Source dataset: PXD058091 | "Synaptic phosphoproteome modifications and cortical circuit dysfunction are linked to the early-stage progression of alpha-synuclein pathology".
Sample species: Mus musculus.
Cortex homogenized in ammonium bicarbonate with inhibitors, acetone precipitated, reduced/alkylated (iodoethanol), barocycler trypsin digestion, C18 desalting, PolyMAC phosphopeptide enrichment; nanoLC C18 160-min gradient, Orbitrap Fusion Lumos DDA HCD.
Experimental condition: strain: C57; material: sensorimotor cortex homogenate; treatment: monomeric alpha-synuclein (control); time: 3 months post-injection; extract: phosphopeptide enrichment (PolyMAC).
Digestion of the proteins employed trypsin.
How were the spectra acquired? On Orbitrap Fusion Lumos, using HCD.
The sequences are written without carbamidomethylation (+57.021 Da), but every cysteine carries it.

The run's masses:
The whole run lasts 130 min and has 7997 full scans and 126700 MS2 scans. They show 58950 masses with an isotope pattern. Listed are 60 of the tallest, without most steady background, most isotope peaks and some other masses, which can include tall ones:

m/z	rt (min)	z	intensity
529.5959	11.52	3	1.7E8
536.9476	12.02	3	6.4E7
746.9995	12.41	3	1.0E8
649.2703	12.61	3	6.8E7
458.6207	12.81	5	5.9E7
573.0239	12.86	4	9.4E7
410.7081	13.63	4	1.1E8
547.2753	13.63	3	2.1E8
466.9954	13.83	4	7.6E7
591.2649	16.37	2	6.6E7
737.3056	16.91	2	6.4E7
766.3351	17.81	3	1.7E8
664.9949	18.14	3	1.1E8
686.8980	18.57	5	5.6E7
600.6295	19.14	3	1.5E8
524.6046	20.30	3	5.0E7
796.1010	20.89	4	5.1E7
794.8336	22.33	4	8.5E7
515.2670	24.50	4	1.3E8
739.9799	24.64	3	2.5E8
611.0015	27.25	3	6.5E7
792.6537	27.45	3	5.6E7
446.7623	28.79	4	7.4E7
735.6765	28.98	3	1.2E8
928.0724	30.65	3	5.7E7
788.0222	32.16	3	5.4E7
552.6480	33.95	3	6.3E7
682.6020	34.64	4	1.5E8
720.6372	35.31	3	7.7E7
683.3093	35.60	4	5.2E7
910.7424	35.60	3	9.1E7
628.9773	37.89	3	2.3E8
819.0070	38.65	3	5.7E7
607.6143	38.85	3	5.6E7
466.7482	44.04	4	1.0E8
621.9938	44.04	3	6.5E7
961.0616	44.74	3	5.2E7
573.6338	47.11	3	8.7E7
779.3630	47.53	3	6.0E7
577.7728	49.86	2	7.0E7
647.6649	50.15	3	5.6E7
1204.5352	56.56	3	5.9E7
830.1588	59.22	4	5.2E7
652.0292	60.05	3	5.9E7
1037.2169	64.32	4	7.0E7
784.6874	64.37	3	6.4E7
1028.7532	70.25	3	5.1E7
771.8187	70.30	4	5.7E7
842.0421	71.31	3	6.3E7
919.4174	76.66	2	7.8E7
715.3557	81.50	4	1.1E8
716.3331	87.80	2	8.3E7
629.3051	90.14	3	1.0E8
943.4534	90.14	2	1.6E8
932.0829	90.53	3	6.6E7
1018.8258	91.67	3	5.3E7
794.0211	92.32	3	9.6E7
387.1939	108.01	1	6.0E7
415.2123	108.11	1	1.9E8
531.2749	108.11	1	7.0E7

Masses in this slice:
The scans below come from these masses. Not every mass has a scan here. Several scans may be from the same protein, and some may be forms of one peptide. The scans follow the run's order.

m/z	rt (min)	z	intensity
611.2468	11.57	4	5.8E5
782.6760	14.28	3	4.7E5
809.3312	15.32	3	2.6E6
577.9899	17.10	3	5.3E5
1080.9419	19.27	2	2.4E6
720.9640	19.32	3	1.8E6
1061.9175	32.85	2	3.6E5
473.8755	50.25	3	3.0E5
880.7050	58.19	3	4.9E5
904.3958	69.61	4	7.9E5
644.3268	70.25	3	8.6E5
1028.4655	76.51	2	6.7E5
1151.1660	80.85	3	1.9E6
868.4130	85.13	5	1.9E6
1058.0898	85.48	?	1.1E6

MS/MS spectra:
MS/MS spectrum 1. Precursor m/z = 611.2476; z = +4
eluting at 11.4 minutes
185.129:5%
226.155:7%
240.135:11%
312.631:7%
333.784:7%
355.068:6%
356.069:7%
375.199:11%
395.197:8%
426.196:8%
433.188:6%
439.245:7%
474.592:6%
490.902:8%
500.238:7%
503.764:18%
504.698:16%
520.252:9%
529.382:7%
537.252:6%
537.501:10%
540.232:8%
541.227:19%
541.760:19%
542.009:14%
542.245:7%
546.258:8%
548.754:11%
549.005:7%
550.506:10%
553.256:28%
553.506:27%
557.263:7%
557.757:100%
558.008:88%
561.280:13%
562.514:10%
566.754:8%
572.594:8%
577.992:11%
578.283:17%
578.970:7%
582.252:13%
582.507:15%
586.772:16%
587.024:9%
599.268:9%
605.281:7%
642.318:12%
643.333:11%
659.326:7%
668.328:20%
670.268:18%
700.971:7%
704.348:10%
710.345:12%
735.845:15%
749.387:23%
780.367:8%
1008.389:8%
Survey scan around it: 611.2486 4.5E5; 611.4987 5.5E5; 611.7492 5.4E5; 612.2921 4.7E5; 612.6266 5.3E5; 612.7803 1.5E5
Ion assignments: 395.197 -> y3 +TM(ox)K, 749.387 -> y6 +PKE, 375.199 -> y6++, 439.245 -> y7++ +K, 503.764 -> y8++ +E, 561.280 -> y9++ +D, 668.328 -> y11++ +DV, 659.326 -> y11-H2O++, 426.196 -> b4-H2O, 541.227 -> b5-H2O, 670.268 -> b6-H2O
Proposed peptide: EGKEDEAS(ph)T(ph)DVDEKPKETM(ox)K
Confidence in the match: high

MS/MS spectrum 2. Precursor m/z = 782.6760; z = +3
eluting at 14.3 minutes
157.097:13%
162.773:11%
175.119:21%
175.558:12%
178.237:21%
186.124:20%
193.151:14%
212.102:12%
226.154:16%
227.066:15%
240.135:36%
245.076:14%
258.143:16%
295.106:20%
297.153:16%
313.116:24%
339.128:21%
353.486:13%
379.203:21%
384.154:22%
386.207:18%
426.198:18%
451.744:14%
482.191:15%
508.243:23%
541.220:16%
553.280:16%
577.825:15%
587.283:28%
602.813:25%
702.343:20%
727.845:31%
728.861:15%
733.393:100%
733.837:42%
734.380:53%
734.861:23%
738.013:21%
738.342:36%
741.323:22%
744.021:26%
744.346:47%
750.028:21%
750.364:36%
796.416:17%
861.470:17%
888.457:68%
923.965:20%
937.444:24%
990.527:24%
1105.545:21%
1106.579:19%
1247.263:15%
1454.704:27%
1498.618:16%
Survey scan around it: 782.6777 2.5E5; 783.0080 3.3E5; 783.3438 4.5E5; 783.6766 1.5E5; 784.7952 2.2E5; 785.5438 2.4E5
Ion assignments: 379.203 -> y3 +TMK, 508.243 -> y4 +E, 733.393 -> y6 +PK, 861.470 -> y7 +K, 990.527 -> y8 +E, 1105.545 -> y9 +D, 553.280 -> y9++, 602.813 -> y10++ +V, 702.343 -> y12-NH3++, 297.153 -> b3-H2O, 426.198 -> b4-H2O, 541.220 -> b5-H2O, 587.283 -> int(PKETM)
Proposed peptide: EGKEDEAS(ph)TDVDEKPKETMK
Confidence in the match: low
Alternative assignments: EGKEDEAST(ph)DVDEKPKETMK (very low)
Localization is not certain.

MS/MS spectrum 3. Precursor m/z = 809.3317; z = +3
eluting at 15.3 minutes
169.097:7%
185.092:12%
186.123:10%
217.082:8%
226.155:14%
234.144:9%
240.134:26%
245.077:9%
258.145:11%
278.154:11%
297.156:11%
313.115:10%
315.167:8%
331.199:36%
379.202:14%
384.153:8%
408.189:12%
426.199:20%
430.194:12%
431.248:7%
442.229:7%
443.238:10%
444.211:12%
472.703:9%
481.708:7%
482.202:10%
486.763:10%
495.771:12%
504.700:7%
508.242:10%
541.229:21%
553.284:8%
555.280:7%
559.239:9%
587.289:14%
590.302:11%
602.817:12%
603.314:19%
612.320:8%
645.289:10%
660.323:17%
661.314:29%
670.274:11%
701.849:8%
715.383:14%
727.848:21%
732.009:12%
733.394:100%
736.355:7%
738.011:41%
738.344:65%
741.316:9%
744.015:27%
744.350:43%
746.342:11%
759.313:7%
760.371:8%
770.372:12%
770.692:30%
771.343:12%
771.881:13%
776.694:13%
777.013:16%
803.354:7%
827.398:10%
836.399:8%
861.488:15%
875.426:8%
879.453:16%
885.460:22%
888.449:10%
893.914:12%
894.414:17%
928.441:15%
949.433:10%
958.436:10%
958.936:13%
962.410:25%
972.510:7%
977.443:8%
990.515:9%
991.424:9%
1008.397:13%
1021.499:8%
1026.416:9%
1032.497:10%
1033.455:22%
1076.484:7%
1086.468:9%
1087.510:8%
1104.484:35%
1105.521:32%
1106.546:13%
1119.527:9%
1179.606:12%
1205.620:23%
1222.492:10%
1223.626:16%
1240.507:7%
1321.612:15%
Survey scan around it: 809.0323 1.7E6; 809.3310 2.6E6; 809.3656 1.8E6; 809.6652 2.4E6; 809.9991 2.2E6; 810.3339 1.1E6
Compared with scan 1, this peptide measures about 15.99 Da lighter. Shifted by that mass, divided by the ion's charge: that scan's y3 to 379.202, y6 to 733.394, y7++ to 431.248, y8++ to 495.771, y9++ to 553.284.
Ion assignments: 278.154 -> y2 +MK, 379.202 -> y3 +T, 508.242 -> y4 +E, 733.394 -> y6 +PK, 861.488 -> y7 +K, 431.248 -> y7++, 495.771 -> y8++ +E, 553.284 -> y9++ +D, 602.817 -> y10++ +V, 660.323 -> y11++ +D, 315.167 -> b3 +EGK, 444.211 -> b4 +E, 559.239 -> b5 +D, 759.313 -> b7 +EA, 715.383 -> y6-H2O, 972.510 -> y8-H2O, 486.763 -> y8-H2O++, 701.849 -> y12-H3PO4++, 297.156 -> b3-H2O, 426.199 -> b4-H2O, 541.229 -> b5-H2O, 670.274 -> b6-H2O, 741.316 -> b7-H2O, 430.194 -> int(GKED), 587.289 -> int(PKETM)
Proposed peptide: EGKEDEAS(ph)T(ph)DVDEKPKETMK
Confidence in the match: very high

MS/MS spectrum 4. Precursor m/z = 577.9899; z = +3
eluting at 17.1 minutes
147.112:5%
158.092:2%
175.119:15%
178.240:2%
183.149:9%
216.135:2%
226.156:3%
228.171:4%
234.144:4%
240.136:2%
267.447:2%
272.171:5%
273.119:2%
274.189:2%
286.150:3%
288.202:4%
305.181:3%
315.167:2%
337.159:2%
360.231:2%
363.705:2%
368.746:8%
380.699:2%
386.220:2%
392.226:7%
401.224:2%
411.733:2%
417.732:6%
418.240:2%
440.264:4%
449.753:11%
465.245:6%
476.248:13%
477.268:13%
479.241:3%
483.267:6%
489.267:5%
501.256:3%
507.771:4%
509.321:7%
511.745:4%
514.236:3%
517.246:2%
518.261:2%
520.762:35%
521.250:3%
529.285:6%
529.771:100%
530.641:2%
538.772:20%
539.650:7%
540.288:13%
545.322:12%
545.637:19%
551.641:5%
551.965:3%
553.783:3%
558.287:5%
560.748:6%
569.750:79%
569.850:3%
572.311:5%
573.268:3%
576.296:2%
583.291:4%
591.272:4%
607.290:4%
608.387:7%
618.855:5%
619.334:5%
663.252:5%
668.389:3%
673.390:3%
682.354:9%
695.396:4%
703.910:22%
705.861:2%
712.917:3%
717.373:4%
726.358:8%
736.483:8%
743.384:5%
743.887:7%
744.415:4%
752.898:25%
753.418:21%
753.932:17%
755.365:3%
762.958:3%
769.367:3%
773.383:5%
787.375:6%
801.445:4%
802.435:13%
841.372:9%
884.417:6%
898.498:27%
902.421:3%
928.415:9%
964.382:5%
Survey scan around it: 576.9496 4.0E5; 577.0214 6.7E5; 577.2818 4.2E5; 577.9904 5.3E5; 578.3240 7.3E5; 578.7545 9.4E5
Ion assignments: 175.119 -> y1 +R, 898.498 -> y10, 449.753 -> y10++, 753.932 -> y18++, 802.435 -> y19++ +P, 158.092 -> y1-NH3, 305.181 -> y6-NH3++, 753.418 -> y8-NH3, 572.311 -> parent-NH3+++
Proposed peptide: AGPGPAVAAAAAGGSLVPAAR
Confidence in the match: low

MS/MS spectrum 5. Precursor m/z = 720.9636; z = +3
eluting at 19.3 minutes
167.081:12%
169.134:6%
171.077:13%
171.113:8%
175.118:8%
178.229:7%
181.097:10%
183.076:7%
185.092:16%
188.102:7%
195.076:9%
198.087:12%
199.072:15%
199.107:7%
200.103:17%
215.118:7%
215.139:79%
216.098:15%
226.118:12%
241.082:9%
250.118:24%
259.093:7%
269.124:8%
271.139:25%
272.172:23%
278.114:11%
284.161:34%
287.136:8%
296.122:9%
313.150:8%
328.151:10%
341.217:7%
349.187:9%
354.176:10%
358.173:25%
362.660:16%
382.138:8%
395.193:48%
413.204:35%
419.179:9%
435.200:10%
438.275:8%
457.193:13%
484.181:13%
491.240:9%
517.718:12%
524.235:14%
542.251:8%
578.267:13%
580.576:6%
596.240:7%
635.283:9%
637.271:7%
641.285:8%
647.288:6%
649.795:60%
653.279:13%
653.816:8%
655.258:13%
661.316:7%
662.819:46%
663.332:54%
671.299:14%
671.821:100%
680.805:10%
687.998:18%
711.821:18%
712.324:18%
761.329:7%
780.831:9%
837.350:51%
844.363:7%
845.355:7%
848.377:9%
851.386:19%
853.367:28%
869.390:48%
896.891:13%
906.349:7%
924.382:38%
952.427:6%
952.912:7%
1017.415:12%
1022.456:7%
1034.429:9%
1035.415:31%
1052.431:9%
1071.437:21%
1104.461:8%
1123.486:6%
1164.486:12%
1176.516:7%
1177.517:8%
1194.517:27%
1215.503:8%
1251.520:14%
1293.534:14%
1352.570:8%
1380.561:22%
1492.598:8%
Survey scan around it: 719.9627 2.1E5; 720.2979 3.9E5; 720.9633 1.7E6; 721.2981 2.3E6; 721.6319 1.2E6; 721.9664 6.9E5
Ion assignments: 215.139 -> y2 +PV, 382.138 -> y3 +S(ph), 271.139 -> b3 +AAQ, 358.173 -> b4 +S, 1022.456 -> b10, 1194.517 -> b12 +GD, 761.329 -> b15++ +PTE, 284.161 -> y3-H3PO4, 413.204 -> y4-H3PO4, 542.251 -> y5-H3PO4, 671.299 -> y6-H3PO4, 869.390 -> y8-H3PO4, 1215.503 -> y12-H3PO4, 1352.570 -> y13-H3PO4, 853.367 -> y16-H3PO4++, 896.891 -> y17-H3PO4++, 1176.516 -> b12-H2O, 637.271 -> b13-H2O++, 269.124 -> int(AQS-H2O), 287.136 -> int(AQS), 313.150 -> int(QSP), 328.151 -> int(PTE), 354.176 -> int(PQQ), 457.193 -> int(PTEE), 491.240 -> int(PQQH), 578.267 -> int(PQQHS), 1177.517 -> b12-H2O 13C
Proposed peptide: AAQSPQQHSSGDPTEEES(ph)PV
Confidence in the match: high

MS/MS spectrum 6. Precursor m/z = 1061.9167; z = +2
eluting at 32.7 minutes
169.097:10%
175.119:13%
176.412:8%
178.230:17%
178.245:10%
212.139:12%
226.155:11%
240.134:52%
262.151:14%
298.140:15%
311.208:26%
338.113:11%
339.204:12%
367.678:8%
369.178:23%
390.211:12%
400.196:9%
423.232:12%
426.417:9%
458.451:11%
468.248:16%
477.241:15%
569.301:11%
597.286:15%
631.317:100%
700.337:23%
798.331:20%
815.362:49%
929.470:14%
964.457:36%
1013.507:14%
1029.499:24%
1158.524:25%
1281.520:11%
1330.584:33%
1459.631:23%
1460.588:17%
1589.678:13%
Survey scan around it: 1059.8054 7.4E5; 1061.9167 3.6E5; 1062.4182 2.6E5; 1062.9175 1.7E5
Ion assignments: 175.119 -> y1 +R, 262.151 -> y2 +S, 390.211 -> y3 +Q, 477.241 -> y4 +S, 631.317 -> y6 +PG, 338.113 -> b3 +VAS(ph), 700.337 -> y7-H3PO4, 815.362 -> y8-H3PO4, 1029.499 -> y10-H3PO4, 1330.584 -> y13-H3PO4, 1459.631 -> y14-H3PO4, 240.134 -> b3-H3PO4, 339.204 -> b4-H3PO4, 468.248 -> b5-H3PO4, 597.286 -> b6-H3PO4
Proposed peptide: VAS(ph)VEEGDETLDS(ph)PGSQSR
Confidence in the match: very high

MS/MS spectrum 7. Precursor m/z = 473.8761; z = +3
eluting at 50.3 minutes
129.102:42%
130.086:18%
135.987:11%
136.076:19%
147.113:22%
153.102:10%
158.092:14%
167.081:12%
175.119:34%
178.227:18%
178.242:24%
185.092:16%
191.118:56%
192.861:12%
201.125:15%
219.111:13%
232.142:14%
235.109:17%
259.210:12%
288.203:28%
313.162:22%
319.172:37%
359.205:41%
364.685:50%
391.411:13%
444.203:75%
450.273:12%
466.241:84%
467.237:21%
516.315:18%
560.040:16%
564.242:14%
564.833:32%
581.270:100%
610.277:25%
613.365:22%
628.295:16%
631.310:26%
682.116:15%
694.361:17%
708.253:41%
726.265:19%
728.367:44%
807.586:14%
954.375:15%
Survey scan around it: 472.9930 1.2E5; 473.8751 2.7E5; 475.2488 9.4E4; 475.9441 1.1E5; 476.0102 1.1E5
Ion assignments: 175.119 -> y1 +R, 232.142 -> y2 +G, 319.172 -> y3 +S, 466.241 -> y4 +F, 581.270 -> y5 +D, 694.361 -> y6 +L, 726.265 -> b6, 954.375 -> b8 +LD, 158.092 -> y1-NH3, 564.242 -> y5-NH3, 313.162 -> b3-H3PO4, 444.203 -> b4-H3PO4, 628.295 -> b6-H3PO4, 708.253 -> b6-H2O, 167.081 -> int(PS-H2O), 185.092 -> int(PS), 201.125 -> int(SL), 235.109 -> int(FS)
Proposed peptide: SRS(ph)MPSLDFSGR
Confidence in the match: moderate
Alternative assignments: S(ph)RSMPSLDFSGR (very low)
Localization is not certain.

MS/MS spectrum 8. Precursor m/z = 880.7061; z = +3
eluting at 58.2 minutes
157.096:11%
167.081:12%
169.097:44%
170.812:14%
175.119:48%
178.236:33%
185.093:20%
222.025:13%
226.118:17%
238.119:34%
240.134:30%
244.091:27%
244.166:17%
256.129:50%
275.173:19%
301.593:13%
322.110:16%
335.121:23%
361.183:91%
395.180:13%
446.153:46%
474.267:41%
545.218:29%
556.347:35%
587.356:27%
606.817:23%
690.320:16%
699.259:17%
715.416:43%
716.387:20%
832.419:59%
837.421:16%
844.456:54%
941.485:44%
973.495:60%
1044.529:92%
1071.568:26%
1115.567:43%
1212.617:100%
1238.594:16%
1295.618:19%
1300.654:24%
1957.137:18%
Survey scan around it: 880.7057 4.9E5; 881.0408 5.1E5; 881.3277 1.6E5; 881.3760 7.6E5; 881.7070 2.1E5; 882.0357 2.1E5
Ion assignments: 175.119 -> y1 +R, 361.183 -> y3 +GE, 474.267 -> y4 +L, 587.356 -> y5 +L, 715.416 -> y6 +Q, 844.456 -> y7 +E, 973.495 -> y8 +E, 1044.529 -> y9 +A, 1115.567 -> y10 +A, 1212.617 -> y11 +P, 606.817 -> y11++, 690.320 -> y12++ +S(ph), 446.153 -> b4, 545.218 -> b5 +V, 169.097 -> int(PA), 240.134 -> int(PAA), 244.091 -> int(DQ)
Proposed peptide: DSDQVAQSDGEES(ph)PAAEEQLLGER
Confidence in the match: moderate
Alternative assignments: DSDQVAQS(ph)DGEESPAAEEQLLGER (very low)
Localization is not certain.

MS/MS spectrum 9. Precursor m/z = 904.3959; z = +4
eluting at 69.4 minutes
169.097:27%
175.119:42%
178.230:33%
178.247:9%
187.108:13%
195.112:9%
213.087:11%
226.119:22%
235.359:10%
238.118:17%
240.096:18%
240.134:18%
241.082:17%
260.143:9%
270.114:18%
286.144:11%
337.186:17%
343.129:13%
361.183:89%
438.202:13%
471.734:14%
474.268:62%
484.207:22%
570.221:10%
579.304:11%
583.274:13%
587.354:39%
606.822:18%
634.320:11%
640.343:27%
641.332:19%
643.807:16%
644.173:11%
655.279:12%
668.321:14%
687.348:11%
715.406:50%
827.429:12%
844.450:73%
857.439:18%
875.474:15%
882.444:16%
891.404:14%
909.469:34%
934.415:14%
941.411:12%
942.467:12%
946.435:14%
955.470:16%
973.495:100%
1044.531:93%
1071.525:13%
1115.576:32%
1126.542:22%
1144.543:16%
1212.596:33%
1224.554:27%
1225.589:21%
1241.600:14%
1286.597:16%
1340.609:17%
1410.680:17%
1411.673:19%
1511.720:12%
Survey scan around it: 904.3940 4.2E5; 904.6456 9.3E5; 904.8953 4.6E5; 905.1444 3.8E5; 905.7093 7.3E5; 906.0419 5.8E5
Ion assignments: 175.119 -> y1 +R, 361.183 -> y3 +GE, 474.268 -> y4 +L, 587.354 -> y5 +L, 715.406 -> y6 +Q, 844.450 -> y7 +E, 973.495 -> y8 +E, 1044.531 -> y9 +A, 1115.576 -> y10 +A, 606.822 -> y11++ +P, 484.207 -> b5, 583.274 -> b6 +V, 1212.596 -> b12, 1340.609 -> b13 +Q, 827.429 -> y7-NH3, 955.470 -> y8-H2O, 641.332 -> y12-H3PO4++, 1410.680 -> y13-H3PO4, 187.108 -> a2, 169.097 -> int(PA), 213.087 -> int(PD), 240.134 -> int(PAA), 1411.673 -> y13-H3PO4 13C
Proposed peptide: VDGPDVALKDSDQVAQS(ph)DGEES(ph)PAAEEQLLGER
Confidence in the match: low
Alternative assignments: VDGPDVALKDS(ph)DQVAQSDGEES(ph)PAAEEQLLGER (low)
Localization is not certain.

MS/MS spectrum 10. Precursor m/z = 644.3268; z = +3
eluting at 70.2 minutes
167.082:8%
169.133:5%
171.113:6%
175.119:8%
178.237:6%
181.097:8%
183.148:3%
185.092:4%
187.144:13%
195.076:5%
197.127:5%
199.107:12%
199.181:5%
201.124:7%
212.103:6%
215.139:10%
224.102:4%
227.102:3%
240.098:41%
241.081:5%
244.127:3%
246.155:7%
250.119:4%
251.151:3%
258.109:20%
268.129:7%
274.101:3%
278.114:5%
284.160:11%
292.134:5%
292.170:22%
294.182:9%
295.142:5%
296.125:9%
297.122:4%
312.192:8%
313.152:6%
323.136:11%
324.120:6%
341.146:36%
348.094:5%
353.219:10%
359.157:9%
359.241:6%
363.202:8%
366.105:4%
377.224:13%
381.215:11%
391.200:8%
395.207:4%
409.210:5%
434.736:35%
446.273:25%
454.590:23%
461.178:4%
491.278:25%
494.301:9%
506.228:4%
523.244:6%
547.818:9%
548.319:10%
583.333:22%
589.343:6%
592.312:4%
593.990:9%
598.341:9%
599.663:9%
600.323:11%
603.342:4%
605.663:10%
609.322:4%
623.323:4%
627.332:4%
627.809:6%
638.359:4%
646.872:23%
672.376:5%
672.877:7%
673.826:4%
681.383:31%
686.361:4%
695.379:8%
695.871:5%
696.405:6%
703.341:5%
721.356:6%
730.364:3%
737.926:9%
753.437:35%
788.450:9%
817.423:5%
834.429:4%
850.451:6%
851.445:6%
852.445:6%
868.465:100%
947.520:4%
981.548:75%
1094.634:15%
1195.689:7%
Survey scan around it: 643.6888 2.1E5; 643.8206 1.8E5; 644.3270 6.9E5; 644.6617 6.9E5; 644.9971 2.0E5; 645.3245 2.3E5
Ion assignments: 175.119 -> y1 +R, 246.155 -> y2 +A, 359.241 -> y3 +I, 446.273 -> y4 +S, 583.333 -> y5 +H, 292.170 -> y5++, 753.437 -> y7 +GL, 377.224 -> y7++, 868.465 -> y8 +N(deam), 434.736 -> y8++, 981.548 -> y9 +I, 491.278 -> y9++, 1094.634 -> y10 +I, 547.818 -> y10++, 730.364 -> y13++ +SPT(ph), 258.109 -> b2 +EQ, 359.157 -> b3 +T, 850.451 -> y8-H2O, 851.445 -> y8-NH3, 589.343 -> y11-H3PO4++, 681.383 -> y13-H3PO4++, 737.926 -> y14-H3PO4++, 788.450 -> y15-H3PO4++, 240.098 -> b2-H2O, 241.081 -> b2-NH3, 341.146 -> b3-H2O, 852.445 -> b8-H3PO4, 167.082 -> int(SP-H2O), 171.113 -> int(GL), 185.092 -> int(SP), 187.144 -> int(TL-CO), 197.127 -> int(TL-H2O), 201.124 -> int(LS), 215.139 -> int(TL), 251.151 -> int(LH), 348.094 -> int(SPT(ph)-H2O), 366.105 -> int(SPT(ph)), 395.207 -> int(GLHS), 548.319 -> y10++ 13C
Proposed peptide: EQTLSPT(ph)IIN(deam)GLHSIAR
Confidence in the match: high

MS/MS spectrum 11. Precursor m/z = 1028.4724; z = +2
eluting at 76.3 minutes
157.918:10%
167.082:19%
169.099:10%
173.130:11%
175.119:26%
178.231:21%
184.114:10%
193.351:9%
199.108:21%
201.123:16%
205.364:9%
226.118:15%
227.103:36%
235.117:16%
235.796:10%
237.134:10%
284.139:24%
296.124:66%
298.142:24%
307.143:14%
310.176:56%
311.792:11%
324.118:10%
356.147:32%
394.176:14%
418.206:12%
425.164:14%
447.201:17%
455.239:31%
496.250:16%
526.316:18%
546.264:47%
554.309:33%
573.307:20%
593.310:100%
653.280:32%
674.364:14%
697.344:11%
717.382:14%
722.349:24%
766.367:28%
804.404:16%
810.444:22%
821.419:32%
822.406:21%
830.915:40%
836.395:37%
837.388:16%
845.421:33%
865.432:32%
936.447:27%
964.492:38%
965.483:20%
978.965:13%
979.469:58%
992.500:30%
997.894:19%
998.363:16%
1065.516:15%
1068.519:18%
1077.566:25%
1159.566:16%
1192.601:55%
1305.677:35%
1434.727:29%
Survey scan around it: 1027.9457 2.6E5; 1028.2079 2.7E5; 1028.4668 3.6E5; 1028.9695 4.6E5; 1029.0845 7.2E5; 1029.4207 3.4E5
Ion assignments: 310.176 -> y2 +YK, 496.250 -> y3 +W, 593.310 -> y4 +P, 722.349 -> y5 +E, 836.395 -> y6 +N, 964.492 -> y7 +K, 1077.566 -> y8 +L, 1192.601 -> y9 +D, 1305.677 -> y10 +I, 1434.727 -> y11 +E, 830.915 -> y13++ +PE, 822.406 -> y13-NH3++, 865.432 -> y14-H3PO4++, 298.142 -> b3-H3PO4, 653.280 -> b6-H3PO4, 766.367 -> b7-H3PO4, 201.123 -> a2, 979.469 -> parent-H3PO4++, 199.108 -> int(PE-CO), 227.103 -> int(PE), 284.139 -> int(PW), 356.147 -> int(PEE), 447.201 -> int(PWY), 697.344 -> int(PEEIDL)
Proposed peptide: DIS(ph)PEEIDLKNEPWYK
Confidence in the match: very high

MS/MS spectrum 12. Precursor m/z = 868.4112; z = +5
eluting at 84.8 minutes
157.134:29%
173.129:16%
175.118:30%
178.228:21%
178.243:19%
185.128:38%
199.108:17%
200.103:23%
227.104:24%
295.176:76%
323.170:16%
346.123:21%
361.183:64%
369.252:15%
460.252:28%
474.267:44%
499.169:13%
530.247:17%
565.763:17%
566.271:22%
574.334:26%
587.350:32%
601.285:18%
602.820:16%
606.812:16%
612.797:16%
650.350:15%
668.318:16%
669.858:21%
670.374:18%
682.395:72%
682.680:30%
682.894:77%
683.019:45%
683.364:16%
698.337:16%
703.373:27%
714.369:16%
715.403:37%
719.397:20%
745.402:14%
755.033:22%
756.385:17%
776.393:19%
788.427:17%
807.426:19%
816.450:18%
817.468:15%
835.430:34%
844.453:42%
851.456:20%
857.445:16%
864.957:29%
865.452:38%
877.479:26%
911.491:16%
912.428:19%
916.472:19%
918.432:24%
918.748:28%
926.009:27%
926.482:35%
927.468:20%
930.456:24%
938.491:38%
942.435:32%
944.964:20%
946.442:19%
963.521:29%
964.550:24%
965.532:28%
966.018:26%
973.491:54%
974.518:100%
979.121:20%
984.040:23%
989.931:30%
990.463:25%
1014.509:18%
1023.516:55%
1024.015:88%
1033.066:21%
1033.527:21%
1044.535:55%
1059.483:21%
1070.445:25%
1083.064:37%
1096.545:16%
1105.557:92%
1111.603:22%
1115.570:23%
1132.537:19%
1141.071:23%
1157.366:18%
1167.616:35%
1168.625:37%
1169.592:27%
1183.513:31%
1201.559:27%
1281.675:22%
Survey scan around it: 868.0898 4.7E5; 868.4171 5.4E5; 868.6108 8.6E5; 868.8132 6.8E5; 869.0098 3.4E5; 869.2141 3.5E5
Ion assignments: 175.118 -> y1 +R, 361.183 -> y3 +GE, 474.267 -> y4 +L, 587.350 -> y5 +L, 715.403 -> y6 +Q, 844.453 -> y7 +E, 973.491 -> y8 +E, 1044.535 -> y9 +A, 1115.570 -> y10 +A, 606.812 -> y11++ +P, 185.128 -> b2 +IA, 369.252 -> b4 +LA, 157.134 -> a2
Proposed peptide: IALALNKVDGPDVALKDS(ph)DQVAQSDGEES(ph)PAAEEQLLGER
Confidence in the match: low
Alternative assignments: IALALNKVDGPDVALKDSDQVAQS(ph)DGEES(ph)PAAEEQLLGER (very low); IALALNKVDGPDVALKDS(ph)DQVAQS(ph)DGEESPAAEEQLLGER (very low)
Localization is not certain.

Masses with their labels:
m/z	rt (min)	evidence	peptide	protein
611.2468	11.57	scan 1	EGKEDEAS(ph)T(ph)DVDEKPKETM(ox)K	Slc16a1
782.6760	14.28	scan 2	EGKEDEAS(ph)TDVDEKPKETMK (site uncertain)	Slc16a1
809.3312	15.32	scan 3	EGKEDEAS(ph)T(ph)DVDEKPKETMK	Slc16a1
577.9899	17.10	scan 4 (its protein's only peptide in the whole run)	AGPGPAVAAAAAGGSLVPAAR (uncertain)	Ube2ql1, if the peptide is right (rests on one peptide)
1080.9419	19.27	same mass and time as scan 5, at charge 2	AAQSPQQHSSGDPTEEES(ph)PV	Slc16a1
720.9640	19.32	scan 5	AAQSPQQHSSGDPTEEES(ph)PV	Slc16a1
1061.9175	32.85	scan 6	VAS(ph)VEEGDETLDS(ph)PGSQSR	Plch2
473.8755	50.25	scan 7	SRS(ph)MPSLDFSGR (site uncertain)	Sorbs1
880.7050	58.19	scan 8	DSDQVAQSDGEES(ph)PAAEEQLLGER (site uncertain)	Sec31a
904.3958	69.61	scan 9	VDGPDVALKDSDQVAQS(ph)DGEES(ph)PAAEEQLLGER (site uncertain)	Sec31a
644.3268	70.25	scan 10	EQTLSPT(ph)IIN(deam)GLHSIAR	Sec31a
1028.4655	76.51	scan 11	DIS(ph)PEEIDLKNEPWYK	Sorbs1
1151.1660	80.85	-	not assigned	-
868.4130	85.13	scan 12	IALALNKVDGPDVALKDS(ph)DQVAQSDGEES(ph)PAAEEQLLGER (site uncertain)	Sec31a
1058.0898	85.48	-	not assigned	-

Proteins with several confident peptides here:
- Scans 1, 2, 3 and 5: 2 peptides of Monocarboxylate transporter 1 (Slc16a1, P53986). These scans cover residues 454-493 of its 493 residues.
- Scans 7 and 11: 2 peptides of Sorbin and SH3 domain-containing protein 1 (Sorbs1, Q62417). These scans cover residues 343-358 and 692-703 of its 1290 residues.
- Scans 8, 9, 10 and 12: 4 peptides of Protein transport protein Sec31A (Sec31a, Q3UPL0). These scans cover residues 503-542 and 1169-1185 of its 1230 residues.